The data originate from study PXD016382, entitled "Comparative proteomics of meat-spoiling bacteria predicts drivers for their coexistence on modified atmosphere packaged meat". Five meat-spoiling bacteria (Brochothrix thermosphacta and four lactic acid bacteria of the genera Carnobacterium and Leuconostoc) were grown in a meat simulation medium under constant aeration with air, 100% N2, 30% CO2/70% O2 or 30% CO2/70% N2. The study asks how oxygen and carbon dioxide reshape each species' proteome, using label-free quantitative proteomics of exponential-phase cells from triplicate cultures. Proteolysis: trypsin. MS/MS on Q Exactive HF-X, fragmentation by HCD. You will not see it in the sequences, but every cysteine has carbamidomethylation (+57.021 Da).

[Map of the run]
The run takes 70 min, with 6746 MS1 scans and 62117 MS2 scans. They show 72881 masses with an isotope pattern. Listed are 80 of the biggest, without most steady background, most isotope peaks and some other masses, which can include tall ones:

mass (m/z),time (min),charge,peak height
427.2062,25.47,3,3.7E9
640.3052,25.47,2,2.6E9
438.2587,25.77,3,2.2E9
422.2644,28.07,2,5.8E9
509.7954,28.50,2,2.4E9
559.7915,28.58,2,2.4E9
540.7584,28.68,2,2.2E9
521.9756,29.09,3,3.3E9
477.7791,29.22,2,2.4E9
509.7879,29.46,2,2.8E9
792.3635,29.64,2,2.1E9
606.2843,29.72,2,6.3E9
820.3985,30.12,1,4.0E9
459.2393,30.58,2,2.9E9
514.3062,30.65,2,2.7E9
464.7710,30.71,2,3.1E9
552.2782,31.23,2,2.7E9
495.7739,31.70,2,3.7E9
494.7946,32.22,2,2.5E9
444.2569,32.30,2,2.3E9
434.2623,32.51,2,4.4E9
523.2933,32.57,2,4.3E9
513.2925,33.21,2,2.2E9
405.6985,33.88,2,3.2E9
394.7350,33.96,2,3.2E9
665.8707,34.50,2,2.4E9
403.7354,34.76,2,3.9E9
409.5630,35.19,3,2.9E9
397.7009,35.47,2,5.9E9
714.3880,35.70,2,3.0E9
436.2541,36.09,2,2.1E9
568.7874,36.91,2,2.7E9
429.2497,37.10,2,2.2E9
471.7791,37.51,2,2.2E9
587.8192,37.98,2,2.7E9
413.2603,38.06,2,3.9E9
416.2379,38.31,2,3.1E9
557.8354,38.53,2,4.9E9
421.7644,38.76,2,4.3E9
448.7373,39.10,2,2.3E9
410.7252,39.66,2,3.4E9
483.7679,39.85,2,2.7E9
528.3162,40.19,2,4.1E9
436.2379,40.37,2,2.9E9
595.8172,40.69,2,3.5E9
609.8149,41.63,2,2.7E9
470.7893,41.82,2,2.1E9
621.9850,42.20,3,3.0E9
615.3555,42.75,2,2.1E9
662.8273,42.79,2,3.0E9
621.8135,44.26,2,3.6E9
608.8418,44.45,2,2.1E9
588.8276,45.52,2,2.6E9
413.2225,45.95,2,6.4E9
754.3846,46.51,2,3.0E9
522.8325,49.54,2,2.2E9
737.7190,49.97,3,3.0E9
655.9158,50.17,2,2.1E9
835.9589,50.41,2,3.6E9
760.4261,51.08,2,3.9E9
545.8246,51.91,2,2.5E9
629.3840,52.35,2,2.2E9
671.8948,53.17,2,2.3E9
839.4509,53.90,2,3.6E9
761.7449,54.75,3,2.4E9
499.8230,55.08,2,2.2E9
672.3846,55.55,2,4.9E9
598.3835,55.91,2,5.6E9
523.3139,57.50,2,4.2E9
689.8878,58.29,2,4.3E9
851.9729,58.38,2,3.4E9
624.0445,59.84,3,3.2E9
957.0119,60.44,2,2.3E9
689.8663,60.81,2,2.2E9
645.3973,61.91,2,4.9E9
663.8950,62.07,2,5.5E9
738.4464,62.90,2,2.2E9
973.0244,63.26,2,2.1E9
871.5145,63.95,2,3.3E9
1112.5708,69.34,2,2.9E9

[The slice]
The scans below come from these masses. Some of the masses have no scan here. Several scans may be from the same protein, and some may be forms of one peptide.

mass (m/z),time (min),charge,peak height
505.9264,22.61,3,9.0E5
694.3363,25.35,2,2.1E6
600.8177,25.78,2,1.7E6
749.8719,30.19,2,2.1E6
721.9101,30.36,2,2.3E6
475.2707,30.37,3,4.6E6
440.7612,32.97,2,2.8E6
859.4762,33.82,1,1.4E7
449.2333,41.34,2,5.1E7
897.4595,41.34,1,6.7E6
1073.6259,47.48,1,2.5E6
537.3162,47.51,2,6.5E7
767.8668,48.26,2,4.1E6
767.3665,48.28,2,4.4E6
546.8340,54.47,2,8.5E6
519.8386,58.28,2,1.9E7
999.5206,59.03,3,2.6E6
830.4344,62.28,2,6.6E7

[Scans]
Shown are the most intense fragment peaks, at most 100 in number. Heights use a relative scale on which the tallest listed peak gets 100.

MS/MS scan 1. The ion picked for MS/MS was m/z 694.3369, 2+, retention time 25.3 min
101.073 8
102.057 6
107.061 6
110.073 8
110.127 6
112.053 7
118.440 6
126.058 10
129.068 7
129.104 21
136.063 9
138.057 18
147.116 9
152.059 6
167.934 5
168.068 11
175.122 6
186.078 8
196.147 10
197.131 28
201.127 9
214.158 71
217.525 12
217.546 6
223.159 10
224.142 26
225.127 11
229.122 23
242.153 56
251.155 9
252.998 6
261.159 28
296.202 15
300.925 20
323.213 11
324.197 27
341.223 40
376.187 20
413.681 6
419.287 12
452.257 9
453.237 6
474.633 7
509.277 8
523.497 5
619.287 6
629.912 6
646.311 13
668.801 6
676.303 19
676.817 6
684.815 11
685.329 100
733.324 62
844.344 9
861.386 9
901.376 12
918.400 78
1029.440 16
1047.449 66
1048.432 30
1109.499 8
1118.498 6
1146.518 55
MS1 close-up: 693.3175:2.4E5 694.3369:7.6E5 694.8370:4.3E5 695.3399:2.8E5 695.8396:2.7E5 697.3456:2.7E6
Best candidate: QLVEGQGGNEDGGK
Chance of being right: 99%
Peak annotations:
m/z 685.33: p-H2O^2
m/z 918.40: y10
m/z 214.16: a2
m/z 1047.45: y11
m/z 733.32: y8
m/z 242.15: b2
m/z 1146.52: y12
m/z 341.22: b3
m/z 261.16: y3
m/z 324.20: b3-NH3
m/z 224.14: b2-H2O
m/z 229.12: internal-VE
m/z 129.10: y1-H2O
m/z 376.19: y4
m/z 676.30: y7
m/z 1029.44: y11-H2O
m/z 901.38: y10-NH3
m/z 323.21: b3-H2O
m/z 225.13: b2-NH3
m/z 201.13: internal-VE-CO
m/z 861.39: y9
m/z 452.26: b4-H2O
m/z 147.12: y1
m/z 844.34: y9-NH3
m/z 509.28: b5-H2O
m/z 101.07: a1
m/z 1109.50: b11-H2O
m/z 453.24: b4-NH3
m/z 102.06: imm E

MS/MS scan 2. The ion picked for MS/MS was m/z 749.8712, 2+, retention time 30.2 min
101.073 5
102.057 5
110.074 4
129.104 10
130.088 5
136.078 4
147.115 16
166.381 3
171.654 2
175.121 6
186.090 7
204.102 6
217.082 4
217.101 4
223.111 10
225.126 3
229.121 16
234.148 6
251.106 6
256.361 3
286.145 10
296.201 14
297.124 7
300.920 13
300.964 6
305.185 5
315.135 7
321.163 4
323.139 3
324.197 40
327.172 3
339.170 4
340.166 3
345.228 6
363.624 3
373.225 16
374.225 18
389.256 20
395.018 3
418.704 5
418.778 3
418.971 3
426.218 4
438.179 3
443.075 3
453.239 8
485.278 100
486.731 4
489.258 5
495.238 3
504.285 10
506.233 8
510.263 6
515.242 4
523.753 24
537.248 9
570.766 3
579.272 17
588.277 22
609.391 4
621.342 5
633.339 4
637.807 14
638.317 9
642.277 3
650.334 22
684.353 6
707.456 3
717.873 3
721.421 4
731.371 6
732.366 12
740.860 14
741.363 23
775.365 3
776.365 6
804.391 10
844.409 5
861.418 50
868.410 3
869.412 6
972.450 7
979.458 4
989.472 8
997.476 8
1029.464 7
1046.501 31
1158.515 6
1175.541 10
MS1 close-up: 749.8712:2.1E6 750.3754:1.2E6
Best candidate: [-17.0265]-QLVEGQGGNEDGGKK
Chance of being right: 99%
Peak annotations:
m/z 861.42: y9
m/z 324.20: b3
m/z 1046.50: y11
m/z 523.75: y11^2
m/z 741.36: p-NH3^2
m/z 588.28: y12^2
m/z 389.26: y4
m/z 579.27: y12-H2O^2
m/z 147.12: y1
m/z 229.12: internal-VE
m/z 740.86: p-H2O^2
m/z 296.20: a3
m/z 637.81: y13^2
m/z 129.10: y1-H2O
m/z 804.39: y8
m/z 1175.54: y12
m/z 286.15: internal-VEG
m/z 504.29: y5
m/z 638.32: b6
m/z 453.24: b4
m/z 989.47: y10
m/z 186.09: internal-GQ
m/z 1029.46: y11-NH3
m/z 972.45: y10-NH3
m/z 315.14: internal-EGQ
m/z 297.12: internal-EGQ-H2O
m/z 510.26: b5
m/z 1158.52: y12-NH3
m/z 130.09: y1-NH3
m/z 102.06: imm E
m/z 101.07: imm Q
m/z 486.73: y10-NH3^2
m/z 515.24: y11-NH3^2
m/z 225.13: b2
m/z 495.24: y10^2

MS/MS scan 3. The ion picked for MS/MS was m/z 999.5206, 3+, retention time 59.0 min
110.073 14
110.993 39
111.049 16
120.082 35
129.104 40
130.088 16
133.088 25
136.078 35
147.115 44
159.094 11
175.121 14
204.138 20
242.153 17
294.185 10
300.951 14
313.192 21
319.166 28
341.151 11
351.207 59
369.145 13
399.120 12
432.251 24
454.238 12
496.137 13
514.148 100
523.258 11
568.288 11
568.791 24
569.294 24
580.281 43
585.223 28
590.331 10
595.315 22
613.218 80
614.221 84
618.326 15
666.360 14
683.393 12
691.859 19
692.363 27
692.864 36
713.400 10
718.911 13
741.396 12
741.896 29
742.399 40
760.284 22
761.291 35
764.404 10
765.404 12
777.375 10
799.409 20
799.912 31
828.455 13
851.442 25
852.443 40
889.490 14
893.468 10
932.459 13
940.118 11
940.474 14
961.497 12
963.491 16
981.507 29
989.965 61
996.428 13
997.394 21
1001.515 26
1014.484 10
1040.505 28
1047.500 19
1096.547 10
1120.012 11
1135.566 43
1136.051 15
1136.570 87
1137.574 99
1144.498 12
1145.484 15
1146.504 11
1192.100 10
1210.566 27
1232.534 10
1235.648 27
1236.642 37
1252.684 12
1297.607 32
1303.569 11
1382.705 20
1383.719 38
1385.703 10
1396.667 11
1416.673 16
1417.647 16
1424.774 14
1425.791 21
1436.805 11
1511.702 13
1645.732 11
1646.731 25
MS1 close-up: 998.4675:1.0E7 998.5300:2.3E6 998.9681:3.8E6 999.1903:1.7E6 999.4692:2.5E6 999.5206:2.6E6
Best candidate: KIDGIVLEEPSALAYVSNDDSLAYIDGK at M+1
Chance of being right: 90%
Peak annotations:
m/z 147.12: y1
m/z 129.10: y1-H2O
m/z 1236.64: b12-NH3 13C
m/z 136.08: imm Y
m/z 1297.61: y12
m/z 981.51: y9
m/z 319.17: y3
m/z 1210.57: y11
m/z 1235.65: b12-NH3
m/z 432.25: y4
m/z 595.32: y5
m/z 204.14: y2
m/z 130.09: y1-NH3
m/z 963.49: y9-H2O
m/z 618.33: b12-NH3^2
m/z 666.36: y6
m/z 718.91: b14^2
m/z 683.39: b13^2
m/z 1252.68: b12
m/z 1120.01: y21-H2O^2
m/z 1396.67: y13
m/z 1436.81: b14
m/z 1096.55: y10
m/z 1192.10: b23-H2O^2

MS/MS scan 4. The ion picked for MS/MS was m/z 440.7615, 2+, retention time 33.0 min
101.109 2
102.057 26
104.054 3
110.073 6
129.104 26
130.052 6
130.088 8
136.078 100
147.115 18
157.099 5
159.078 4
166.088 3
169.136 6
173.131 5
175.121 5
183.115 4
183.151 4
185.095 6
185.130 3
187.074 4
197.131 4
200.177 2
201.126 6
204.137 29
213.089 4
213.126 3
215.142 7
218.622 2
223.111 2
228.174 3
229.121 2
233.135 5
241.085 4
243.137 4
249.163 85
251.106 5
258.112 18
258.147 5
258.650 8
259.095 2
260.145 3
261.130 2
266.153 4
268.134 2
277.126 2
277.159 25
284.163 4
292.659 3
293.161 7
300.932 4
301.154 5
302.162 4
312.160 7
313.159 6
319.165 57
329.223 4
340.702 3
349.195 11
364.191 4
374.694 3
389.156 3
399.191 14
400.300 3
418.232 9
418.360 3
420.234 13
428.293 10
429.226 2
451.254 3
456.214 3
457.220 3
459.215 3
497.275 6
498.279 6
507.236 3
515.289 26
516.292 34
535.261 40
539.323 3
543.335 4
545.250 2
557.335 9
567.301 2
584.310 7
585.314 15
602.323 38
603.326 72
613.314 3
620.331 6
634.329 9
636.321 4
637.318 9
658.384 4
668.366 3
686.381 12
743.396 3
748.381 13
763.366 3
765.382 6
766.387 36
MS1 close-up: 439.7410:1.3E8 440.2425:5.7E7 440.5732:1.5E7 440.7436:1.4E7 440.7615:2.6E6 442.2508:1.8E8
Best candidate: unassigned

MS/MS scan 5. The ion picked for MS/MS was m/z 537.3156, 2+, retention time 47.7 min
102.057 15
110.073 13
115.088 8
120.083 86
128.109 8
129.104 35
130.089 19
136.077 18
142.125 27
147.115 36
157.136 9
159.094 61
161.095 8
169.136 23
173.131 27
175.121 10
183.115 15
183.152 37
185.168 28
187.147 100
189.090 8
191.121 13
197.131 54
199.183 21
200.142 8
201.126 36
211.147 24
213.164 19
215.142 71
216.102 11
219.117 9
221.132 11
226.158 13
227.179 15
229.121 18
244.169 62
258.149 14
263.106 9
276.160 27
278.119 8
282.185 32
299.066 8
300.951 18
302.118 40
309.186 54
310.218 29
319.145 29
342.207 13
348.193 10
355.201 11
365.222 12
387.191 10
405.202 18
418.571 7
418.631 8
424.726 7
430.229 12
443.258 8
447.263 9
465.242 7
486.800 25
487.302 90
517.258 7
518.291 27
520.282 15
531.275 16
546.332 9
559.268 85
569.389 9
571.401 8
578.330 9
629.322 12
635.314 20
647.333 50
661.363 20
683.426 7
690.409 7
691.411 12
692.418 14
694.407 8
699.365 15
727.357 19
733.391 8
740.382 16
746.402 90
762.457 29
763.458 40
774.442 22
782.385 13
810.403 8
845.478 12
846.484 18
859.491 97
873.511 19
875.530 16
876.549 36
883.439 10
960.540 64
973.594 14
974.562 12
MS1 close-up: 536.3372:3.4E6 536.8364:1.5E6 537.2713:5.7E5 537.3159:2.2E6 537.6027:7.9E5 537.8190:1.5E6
Best candidate: ITIVELEEK
Chance of being right: 99%
Peak annotations:
m/z 187.15: a2
m/z 859.49: y7
m/z 746.40: y6
m/z 215.14: b2
m/z 960.54: y8
m/z 197.13: b2-H2O
m/z 647.33: y5
m/z 147.12: y1
m/z 129.10: y1-H2O
m/z 310.22: b3-H2O
m/z 518.29: y4
m/z 276.16: y2
m/z 130.09: y1-NH3
m/z 405.20: y3
m/z 102.06: imm E
m/z 258.15: y2-H2O
m/z 342.21: internal-IVE
m/z 629.32: y5-H2O
m/z 387.19: y3-H2O
m/z 443.26: internal-TIVE
Another precursor seems to contribute: RWSEPATFDFEPK, charge 3, m/z 537.27; its peaks: y2 244.17, b3 430.23, y4 520.28, b4 559.27, y5 635.31, y6 782.39, y7 883.44

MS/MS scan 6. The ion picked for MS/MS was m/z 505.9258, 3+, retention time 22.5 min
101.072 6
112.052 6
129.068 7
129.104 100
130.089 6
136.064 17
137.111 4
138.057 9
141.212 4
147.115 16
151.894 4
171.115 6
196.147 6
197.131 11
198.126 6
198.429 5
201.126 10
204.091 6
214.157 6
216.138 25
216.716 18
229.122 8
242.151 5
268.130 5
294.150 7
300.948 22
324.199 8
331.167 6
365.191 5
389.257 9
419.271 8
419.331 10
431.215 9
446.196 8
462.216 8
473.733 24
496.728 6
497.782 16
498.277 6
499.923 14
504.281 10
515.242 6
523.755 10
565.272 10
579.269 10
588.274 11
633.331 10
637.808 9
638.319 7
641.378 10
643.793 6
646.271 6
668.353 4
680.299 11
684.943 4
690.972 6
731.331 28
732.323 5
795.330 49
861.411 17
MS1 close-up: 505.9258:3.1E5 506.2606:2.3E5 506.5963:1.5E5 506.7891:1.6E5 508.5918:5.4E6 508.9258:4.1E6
Relative to scan 2, this peptide measures about 17.03 Da heavier. The peaks in common include that scan's y1, y4, y5, y9, y11^2, y12^2 and y13^2. Shifted by that mass: scan 2's b2 to 242.15.
Best candidate: QLVEGQGGNEDGGKK
Chance of being right: 99%
Peak annotations:
m/z 129.10: y1-H2O
m/z 861.41: y9
m/z 147.12: y1
m/z 499.92: p-H2O^3
m/z 588.27: y12^2
m/z 579.27: y12-H2O^2
m/z 504.28: y5
m/z 633.33: y6
m/z 523.76: y11^2
m/z 431.22: y9^2
m/z 637.81: y13^2
m/z 389.26: y4
m/z 324.20: b3-NH3
m/z 638.32: b6-NH3
m/z 214.16: a2
m/z 130.09: y1-NH3
m/z 515.24: y11-NH3^2
m/z 101.07: a1
m/z 365.19: y7-H2O^2
m/z 242.15: b2

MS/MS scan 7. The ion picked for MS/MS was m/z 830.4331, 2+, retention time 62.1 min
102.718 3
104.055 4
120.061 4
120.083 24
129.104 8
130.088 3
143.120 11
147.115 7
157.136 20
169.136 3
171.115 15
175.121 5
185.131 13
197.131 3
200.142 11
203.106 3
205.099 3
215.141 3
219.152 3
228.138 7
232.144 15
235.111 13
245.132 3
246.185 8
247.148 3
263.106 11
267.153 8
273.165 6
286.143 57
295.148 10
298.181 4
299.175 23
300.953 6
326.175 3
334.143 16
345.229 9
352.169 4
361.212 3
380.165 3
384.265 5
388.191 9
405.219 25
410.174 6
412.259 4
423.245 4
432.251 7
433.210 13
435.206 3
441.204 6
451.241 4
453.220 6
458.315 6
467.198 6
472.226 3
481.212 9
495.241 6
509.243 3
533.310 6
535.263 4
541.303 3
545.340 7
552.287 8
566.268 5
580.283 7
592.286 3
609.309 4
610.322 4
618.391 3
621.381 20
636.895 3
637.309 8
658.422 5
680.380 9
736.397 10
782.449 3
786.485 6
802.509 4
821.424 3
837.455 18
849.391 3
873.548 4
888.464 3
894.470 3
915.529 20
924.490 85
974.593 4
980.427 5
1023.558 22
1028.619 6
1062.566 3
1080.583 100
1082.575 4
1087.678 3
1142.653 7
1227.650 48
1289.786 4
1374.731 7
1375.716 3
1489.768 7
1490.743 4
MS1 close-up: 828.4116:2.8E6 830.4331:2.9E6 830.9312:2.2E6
Best candidate: VADFFGVSTDYLLGR
Chance of being right: 99%
Peak annotations:
m/z 1080.58: y10
m/z 924.49: y8
m/z 286.14: b3
m/z 1227.65: y11
m/z 405.22: a4
m/z 120.08: imm F
m/z 1023.56: y9
m/z 621.38: y5
m/z 837.46: y7
m/z 334.14: internal-ADF
m/z 232.14: y2
m/z 171.12: b2
m/z 235.11: internal-DF-CO
m/z 433.21: b4
m/z 143.12: a2
m/z 263.11: internal-DF
m/z 295.15: internal-FF
m/z 481.21: internal-ADFF
m/z 345.23: y3
m/z 637.31: b6
m/z 267.15: internal-FF-CO
m/z 552.29: a5
m/z 1374.73: y12
m/z 580.28: b5
m/z 1489.77: y13
m/z 458.32: y4
m/z 410.17: internal-DFF
m/z 467.20: internal-DFFG
m/z 175.12: y1
m/z 352.17: internal-FFG
m/z 451.24: internal-FFGV
m/z 609.31: a6
m/z 205.10: internal-FG
m/z 1062.57: y10-H2O
m/z 821.42: p-H2O^2

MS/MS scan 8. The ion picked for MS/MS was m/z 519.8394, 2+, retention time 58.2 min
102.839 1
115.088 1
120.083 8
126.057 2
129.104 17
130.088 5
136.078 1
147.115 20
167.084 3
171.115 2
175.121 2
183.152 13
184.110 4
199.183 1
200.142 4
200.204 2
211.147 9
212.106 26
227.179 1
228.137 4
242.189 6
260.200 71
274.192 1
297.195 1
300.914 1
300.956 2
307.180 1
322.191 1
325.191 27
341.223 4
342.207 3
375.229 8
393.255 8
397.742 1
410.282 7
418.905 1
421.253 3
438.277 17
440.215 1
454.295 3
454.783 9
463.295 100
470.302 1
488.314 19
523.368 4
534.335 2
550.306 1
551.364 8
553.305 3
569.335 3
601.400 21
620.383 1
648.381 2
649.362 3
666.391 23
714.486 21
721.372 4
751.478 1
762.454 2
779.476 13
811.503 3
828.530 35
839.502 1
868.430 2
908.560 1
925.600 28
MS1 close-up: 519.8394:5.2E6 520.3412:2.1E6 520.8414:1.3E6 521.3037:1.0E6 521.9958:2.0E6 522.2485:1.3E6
Best candidate: IPNLILDLK
Chance of being right: 99%
Peak annotations:
m/z 463.30: y8^2
m/z 260.20: y2
m/z 828.53: y7
m/z 325.19: b3
m/z 212.11: internal-PN
m/z 666.39: internal-PNLILD
m/z 714.49: y6
m/z 601.40: y5
m/z 147.12: y1
m/z 488.31: y4
m/z 438.28: b4
m/z 129.10: y1-H2O
m/z 779.48: b7
m/z 183.15: a2
m/z 454.78: y8-NH3^2
m/z 211.15: b2
m/z 375.23: y3
m/z 551.36: b5
m/z 410.28: a4
m/z 242.19: y2-H2O
m/z 130.09: y1-NH3
m/z 341.22: internal-NLI
m/z 200.14: internal-NL-CO
m/z 184.11: internal-PN-CO
m/z 228.14: internal-NL
m/z 523.37: a5
m/z 421.25: b4-NH3
m/z 342.21: internal-ILD
m/z 811.50: y7-NH3
m/z 454.30: y8-H2O^2
m/z 762.45: b7-NH3
m/z 534.34: b5-NH3
m/z 199.18: internal-LI-CO
m/z 751.48: a7
m/z 297.20: a3
m/z 307.18: b3-H2O
m/z 227.18: internal-LI
m/z 470.30: y4-H2O
m/z 908.56: y8-NH3

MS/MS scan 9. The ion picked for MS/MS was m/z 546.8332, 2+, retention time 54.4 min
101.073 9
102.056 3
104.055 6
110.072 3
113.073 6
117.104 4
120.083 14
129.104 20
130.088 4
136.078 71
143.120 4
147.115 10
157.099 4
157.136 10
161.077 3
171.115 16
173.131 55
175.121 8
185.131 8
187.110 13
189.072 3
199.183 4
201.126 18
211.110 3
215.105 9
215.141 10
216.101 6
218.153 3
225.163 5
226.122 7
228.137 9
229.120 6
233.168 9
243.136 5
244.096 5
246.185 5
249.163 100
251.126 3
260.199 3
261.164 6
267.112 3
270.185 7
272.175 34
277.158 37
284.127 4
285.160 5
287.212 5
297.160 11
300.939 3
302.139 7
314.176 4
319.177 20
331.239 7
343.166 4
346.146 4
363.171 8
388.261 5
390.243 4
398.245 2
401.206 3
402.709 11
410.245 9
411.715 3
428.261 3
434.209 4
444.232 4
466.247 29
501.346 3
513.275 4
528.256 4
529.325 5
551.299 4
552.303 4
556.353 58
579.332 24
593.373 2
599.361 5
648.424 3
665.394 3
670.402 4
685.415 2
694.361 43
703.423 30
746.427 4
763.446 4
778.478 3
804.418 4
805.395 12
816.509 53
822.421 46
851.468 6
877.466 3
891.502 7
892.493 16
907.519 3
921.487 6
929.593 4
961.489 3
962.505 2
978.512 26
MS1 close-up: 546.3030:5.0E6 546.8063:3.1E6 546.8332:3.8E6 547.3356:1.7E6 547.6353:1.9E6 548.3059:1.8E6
Best candidate: YIIFPQALK
Chance of being right: 99%
Peak annotations:
m/z 249.16: a2
m/z 136.08: imm Y
m/z 556.35: y5
m/z 816.51: y7
m/z 277.16: b2
m/z 703.42: y6
m/z 129.10: y1-H2O
m/z 120.08: imm F
m/z 297.16: internal-PQA
m/z 147.12: y1
m/z 101.07: imm Q
m/z 410.25: internal-PQAL
m/z 331.24: y3
m/z 390.24: b3
m/z 444.23: internal-FPQA
m/z 130.09: y1-NH3
m/z 929.59: y8
m/z 260.20: y2

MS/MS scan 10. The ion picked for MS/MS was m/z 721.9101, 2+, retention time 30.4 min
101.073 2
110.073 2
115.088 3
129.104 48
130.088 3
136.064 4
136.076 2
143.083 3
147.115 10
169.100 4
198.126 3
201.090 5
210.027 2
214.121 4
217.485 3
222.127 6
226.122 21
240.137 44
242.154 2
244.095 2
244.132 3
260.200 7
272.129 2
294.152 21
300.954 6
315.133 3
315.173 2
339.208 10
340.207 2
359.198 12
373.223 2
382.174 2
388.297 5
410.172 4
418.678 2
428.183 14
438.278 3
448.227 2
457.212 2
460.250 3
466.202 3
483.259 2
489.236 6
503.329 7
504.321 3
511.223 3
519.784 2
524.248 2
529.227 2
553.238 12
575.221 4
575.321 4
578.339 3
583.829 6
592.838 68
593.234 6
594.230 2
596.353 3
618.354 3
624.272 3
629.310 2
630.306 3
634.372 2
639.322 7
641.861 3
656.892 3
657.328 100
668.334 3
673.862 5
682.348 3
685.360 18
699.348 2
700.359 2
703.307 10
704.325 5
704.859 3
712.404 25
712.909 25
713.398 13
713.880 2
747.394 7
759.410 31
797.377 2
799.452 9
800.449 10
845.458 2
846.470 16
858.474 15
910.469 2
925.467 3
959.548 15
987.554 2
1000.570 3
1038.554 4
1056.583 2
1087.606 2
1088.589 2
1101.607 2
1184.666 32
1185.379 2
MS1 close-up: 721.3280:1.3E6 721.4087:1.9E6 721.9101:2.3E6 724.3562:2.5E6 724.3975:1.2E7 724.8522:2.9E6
Best candidate: EKPQIVEDDKLK at M+1
Chance of being right: 99%
Peak annotations:
m/z 592.84: y10^2
m/z 129.10: y1-H2O
m/z 240.14: b2-H2O
m/z 1184.67: y10
m/z 712.91: p-H2O^2 13C
m/z 712.40: p-H2O^2
m/z 846.47: y7
m/z 959.55: y8
m/z 147.12: y1
m/z 339.21: b6-H2O^2
m/z 747.39: y6
m/z 260.20: y2
m/z 503.33: y4
m/z 583.83: y10-H2O^2
m/z 388.30: y3
m/z 656.89: y11^2
m/z 438.28: internal-PQIV
m/z 682.35: internal-PQIVED
m/z 130.09: y1-NH3
m/z 618.35: y5
m/z 578.34: b5-H2O
m/z 596.35: b5
m/z 1087.61: y9
m/z 101.07: imm Q
m/z 483.26: b4

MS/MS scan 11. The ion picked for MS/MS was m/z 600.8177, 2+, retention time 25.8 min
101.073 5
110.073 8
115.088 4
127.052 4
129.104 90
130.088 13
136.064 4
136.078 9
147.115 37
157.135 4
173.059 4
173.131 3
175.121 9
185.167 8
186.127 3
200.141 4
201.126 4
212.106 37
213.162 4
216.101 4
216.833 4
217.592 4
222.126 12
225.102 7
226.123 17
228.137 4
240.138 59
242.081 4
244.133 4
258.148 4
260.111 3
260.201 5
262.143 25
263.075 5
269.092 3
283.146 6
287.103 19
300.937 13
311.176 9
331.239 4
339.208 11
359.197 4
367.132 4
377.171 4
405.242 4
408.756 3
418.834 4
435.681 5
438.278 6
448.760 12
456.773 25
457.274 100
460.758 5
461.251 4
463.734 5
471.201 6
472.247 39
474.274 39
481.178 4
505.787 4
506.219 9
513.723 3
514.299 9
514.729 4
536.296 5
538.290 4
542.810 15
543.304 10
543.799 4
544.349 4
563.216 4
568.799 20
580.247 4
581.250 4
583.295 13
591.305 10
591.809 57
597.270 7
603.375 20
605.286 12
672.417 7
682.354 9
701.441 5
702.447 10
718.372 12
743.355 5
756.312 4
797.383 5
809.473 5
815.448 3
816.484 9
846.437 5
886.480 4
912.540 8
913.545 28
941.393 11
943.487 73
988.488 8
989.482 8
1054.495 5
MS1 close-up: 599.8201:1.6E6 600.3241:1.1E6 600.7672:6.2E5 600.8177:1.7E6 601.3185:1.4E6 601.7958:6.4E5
Best candidate: EKPQIVEDDK
Chance of being right: 99%
Peak annotations:
m/z 129.10: y1-H2O
m/z 943.49: y8
m/z 240.14: b2-H2O
m/z 591.81: p-H2O^2
m/z 472.25: y8^2
m/z 147.12: y1
m/z 262.14: y2
m/z 130.09: y1-NH3
m/z 605.29: y5
m/z 718.37: y6
m/z 339.21: b6-H2O^2
m/z 682.35: internal-PQIVED
m/z 506.22: y4
m/z 438.28: internal-PQIV
m/z 101.07: imm Q
m/z 536.30: y9^2
m/z 463.73: y8-NH3^2
m/z 846.44: y7
m/z 258.15: b2
m/z 377.17: y3
m/z 244.13: y2-H2O
Another precursor seems to contribute: M[+15.9949]DEHQVNALK, charge 2, m/z 600.80; its peaks: y2 260.20, b2 263.08, y3 331.24, y5 544.35, y6 672.42, b6 756.31, y7 809.47, b8 941.39

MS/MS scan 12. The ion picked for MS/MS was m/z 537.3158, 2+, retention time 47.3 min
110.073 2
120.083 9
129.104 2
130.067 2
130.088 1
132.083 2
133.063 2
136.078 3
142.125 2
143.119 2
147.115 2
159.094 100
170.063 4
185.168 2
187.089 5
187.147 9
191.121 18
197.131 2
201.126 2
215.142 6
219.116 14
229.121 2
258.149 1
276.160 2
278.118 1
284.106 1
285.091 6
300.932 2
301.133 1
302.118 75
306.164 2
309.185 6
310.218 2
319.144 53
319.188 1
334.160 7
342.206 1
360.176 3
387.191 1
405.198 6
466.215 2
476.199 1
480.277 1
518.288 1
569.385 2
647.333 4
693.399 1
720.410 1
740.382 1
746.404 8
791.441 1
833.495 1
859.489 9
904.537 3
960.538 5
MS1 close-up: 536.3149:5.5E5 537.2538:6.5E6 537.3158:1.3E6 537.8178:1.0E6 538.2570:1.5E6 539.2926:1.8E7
The same precursor as scan 5 and at about the same time. Shared peaks include scan 5's b2, y1, y2, y4, y5, y6, y7 and y8.
Best candidate: ITIVELEEK
Chance of being right: 90%
Peak annotations:
m/z 187.15: a2
m/z 859.49: y7
m/z 746.40: y6
m/z 215.14: b2
m/z 960.54: y8
m/z 647.33: y5
m/z 129.10: y1-H2O
m/z 197.13: b2-H2O
m/z 310.22: b3-H2O
m/z 147.12: y1
m/z 276.16: y2
m/z 518.29: y4
m/z 387.19: y3-H2O
m/z 258.15: y2-H2O
m/z 130.09: y1-NH3

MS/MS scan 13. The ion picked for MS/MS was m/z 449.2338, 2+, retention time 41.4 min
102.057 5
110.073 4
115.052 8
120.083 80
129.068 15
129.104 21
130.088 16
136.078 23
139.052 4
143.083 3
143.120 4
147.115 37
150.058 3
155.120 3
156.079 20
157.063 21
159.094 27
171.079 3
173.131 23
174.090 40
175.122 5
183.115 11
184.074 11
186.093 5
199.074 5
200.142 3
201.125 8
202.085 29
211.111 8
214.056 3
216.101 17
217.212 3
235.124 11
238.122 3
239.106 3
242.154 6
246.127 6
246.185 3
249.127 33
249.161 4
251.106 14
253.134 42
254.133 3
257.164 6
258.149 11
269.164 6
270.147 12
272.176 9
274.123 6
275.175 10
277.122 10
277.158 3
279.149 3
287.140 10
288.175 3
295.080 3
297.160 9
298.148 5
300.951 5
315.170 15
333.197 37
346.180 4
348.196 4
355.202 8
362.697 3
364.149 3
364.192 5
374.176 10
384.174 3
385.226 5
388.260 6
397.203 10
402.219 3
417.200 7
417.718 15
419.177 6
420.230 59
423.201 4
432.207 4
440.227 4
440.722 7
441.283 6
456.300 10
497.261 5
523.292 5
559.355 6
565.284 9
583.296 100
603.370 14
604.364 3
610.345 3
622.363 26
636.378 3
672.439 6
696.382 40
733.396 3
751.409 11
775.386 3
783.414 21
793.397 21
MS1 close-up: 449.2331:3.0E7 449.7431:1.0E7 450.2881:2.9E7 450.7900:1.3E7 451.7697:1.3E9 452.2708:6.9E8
Best candidate: NSLYSWK
Chance of being right: 99%
Peak annotations:
m/z 583.30: y4
m/z 420.23: y3
m/z 696.38: y5
m/z 174.09: a2
m/z 147.12: y1
m/z 333.20: y2
m/z 202.09: b2
m/z 159.09: imm W
m/z 136.08: imm Y
m/z 129.10: y1-H2O
m/z 783.41: y6
m/z 130.09: y1-NH3
m/z 315.17: b3
m/z 184.07: b2-H2O
m/z 297.16: b3-H2O
m/z 565.28: y4-H2O
m/z 440.72: p-NH3^2
m/z 364.19: internal-SLY
m/z 440.23: p-H2O^2
m/z 346.18: internal-SLY-H2O
m/z 402.22: y3-H2O

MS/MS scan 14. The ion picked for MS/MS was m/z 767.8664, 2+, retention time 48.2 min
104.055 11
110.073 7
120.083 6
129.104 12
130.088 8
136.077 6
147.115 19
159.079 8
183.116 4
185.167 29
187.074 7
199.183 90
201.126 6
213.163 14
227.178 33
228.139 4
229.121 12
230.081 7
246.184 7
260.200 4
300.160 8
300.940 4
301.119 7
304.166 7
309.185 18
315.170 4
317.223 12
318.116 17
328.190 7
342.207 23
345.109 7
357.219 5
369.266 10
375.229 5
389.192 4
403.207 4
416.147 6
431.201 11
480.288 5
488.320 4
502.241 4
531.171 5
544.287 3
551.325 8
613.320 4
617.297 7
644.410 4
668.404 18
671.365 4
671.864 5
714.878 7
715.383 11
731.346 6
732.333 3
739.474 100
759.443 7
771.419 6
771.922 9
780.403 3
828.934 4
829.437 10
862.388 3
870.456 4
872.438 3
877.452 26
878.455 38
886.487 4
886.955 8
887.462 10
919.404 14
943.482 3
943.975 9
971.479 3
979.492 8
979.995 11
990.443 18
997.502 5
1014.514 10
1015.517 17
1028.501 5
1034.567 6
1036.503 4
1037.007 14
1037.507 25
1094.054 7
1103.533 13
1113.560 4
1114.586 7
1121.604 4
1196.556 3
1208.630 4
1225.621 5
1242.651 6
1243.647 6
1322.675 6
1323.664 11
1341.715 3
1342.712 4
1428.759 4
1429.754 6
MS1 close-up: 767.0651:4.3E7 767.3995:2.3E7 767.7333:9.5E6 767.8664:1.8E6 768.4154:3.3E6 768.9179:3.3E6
Best candidate: ADMIIAGMNPTDER at M+1
Chance of being right: 90%
Peak annotations:
m/z 990.44: y9
m/z 318.12: b3
m/z 919.40: y8
m/z 1103.53: y10
m/z 431.20: b4
m/z 104.06: imm M
m/z 159.08: a2
m/z 304.17: y2
m/z 187.07: b2
m/z 617.30: y5
m/z 731.35: y6
m/z 403.21: a4
m/z 862.39: y7
m/z 544.29: b5

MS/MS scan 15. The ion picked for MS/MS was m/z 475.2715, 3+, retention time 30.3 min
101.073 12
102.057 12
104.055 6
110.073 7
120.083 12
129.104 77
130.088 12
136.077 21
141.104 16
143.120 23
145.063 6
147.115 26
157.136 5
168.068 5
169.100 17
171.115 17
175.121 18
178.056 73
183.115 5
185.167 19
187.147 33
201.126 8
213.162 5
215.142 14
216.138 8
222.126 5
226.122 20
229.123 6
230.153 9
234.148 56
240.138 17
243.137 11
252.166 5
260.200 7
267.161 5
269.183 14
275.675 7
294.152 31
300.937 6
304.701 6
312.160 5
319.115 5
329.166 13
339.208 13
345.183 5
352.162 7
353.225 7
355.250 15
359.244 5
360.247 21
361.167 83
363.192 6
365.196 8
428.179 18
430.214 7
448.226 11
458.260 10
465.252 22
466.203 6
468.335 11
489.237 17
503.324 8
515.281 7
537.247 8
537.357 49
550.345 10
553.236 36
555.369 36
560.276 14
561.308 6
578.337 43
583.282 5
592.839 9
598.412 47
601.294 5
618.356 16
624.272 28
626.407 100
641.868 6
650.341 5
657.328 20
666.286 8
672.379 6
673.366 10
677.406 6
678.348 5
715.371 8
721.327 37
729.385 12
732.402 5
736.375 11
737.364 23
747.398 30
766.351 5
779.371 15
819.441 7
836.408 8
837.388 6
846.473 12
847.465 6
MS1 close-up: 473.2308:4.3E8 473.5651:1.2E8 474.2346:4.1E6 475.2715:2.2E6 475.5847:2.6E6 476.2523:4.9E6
Best candidate: [-18.0106]-EKPQIVEDDKLK
Chance of being right: 70%
Peak annotations:
m/z 129.10: y1-H2O
m/z 578.34: b5
m/z 747.40: y6
m/z 147.12: y1
m/z 465.25: b4
m/z 169.10: b3^2
m/z 240.14: b2
m/z 618.36: y5
m/z 339.21: b6^2
m/z 101.07: imm Q
m/z 729.39: y6-H2O
m/z 130.09: y1-NH3
m/z 102.06: imm E
m/z 846.47: y7
m/z 448.23: b4-NH3
m/z 550.35: a5
m/z 592.84: y10^2
m/z 365.20: y6-H2O^2
m/z 503.32: y4
m/z 260.20: y2
m/z 561.31: b5-NH3
m/z 677.41: b6
m/z 222.13: b2-H2O
m/z 252.17: y4^2

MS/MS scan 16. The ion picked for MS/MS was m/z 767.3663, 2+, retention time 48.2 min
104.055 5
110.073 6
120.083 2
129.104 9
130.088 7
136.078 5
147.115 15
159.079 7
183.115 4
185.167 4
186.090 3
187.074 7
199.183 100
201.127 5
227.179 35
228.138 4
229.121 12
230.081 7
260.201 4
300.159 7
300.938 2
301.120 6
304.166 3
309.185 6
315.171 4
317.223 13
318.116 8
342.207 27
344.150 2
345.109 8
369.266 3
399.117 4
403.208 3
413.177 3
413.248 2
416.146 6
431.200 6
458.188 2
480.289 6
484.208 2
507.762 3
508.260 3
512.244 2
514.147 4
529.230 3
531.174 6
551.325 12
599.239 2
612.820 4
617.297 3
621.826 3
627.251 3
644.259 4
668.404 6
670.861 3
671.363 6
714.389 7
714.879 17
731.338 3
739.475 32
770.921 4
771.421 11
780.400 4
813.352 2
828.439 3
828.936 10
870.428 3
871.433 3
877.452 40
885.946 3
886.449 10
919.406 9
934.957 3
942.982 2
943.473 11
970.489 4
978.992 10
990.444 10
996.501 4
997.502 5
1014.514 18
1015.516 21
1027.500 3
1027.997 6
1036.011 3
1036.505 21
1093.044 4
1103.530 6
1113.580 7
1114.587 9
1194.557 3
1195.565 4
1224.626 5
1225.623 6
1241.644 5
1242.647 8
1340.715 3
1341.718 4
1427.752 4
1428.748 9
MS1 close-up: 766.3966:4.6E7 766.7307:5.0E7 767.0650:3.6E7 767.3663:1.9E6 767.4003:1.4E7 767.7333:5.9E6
Best candidate: ADMIIAGMNPTDER
Chance of being right: 90%
Peak annotations:
m/z 990.44: y9
m/z 919.41: y8
m/z 318.12: b3
m/z 187.07: b2
m/z 159.08: a2
m/z 431.20: b4
m/z 1103.53: y10
m/z 104.06: imm M
m/z 731.34: y6
m/z 304.17: y2
m/z 617.30: y5
m/z 403.21: a4
Another precursor seems to contribute: ILDANDDLSVQVHPNDAYGLK, charge 3, m/z 766.39; its peaks: y1 147.12, b2 227.18, y2 260.20, y3 317.22, b3 342.21, b4 413.25, y4 480.29, y5 551.33, y7 780.40, b8 870.43, y8 877.45, y9 1014.51, y10 1113.58, y11 1241.64, y12 1340.72, y13 1427.75

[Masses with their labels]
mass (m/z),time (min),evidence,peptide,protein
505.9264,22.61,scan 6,QLVEGQGGNEDGGKK,ABC transporter substrate-binding protein/permease (A0AAW8RF56)
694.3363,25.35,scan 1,QLVEGQGGNEDGGK,ABC transporter substrate-binding protein/permease (A0AAW8RF56)
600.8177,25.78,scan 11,EKPQIVEDDK,Transcriptional regulator (A0A5F0MHI5)
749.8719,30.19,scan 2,[-17.0265]-QLVEGQGGNEDGGKK,ABC transporter substrate-binding protein/permease (A0AAW8RF56)
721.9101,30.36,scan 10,EKPQIVEDDKLK at M+1,Transcriptional regulator (A0A5F0MHI5)
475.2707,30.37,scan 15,[-18.0106]-EKPQIVEDDKLK (uncertain),"Transcriptional regulator (A0A5F0MHI5), if the peptide is right"
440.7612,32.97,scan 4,not assigned,-
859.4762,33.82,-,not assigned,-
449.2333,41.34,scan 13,NSLYSWK,Transcriptional regulator (A0A5F0MHI5)
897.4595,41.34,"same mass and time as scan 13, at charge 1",NSLYSWK,Transcriptional regulator (A0A5F0MHI5)
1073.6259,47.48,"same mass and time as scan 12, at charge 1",ITIVELEEK,Transcriptional regulator (A0A5F0MHI5)
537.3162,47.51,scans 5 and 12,ITIVELEEK,Transcriptional regulator (A0A5F0MHI5)
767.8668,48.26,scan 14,ADMIIAGMNPTDER at M+1,ABC transporter substrate-binding protein/permease (A0AAW8RF56)
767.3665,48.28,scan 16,ADMIIAGMNPTDER,ABC transporter substrate-binding protein/permease (A0AAW8RF56)
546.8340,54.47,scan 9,YIIFPQALK,ABC transporter substrate-binding protein/permease (A0AAW8RF56)
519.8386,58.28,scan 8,IPNLILDLK,ABC transporter substrate-binding protein/permease (A0AAW8RF56)
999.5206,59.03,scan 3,KIDGIVLEEPSALAYVSNDDSLAYIDGK at M+1,ABC transporter substrate-binding protein/permease (A0AAW8RF56)
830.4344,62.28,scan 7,VADFFGVSTDYLLGR,Transcriptional regulator (A0A5F0MHI5)

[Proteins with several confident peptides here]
- Scans 1, 2, 3, 6, 8, 9, 14 and 16: 6 peptides of ABC transporter substrate-binding protein/permease (MX635_10480, A0AAW8RF56). These scans cover residues 103-116, 181-189, 192-219, 267-281 and 409-417 of its 491 residues.
- Scans 5, 7, 10, 11, 12 and 13: 5 peptides of Transcriptional regulator (CKN69_00795, A0A5F0MHI5). These scans cover residues 16-24, 30-36 and 48-74 of its 104 residues. Scan 15 may belong here too.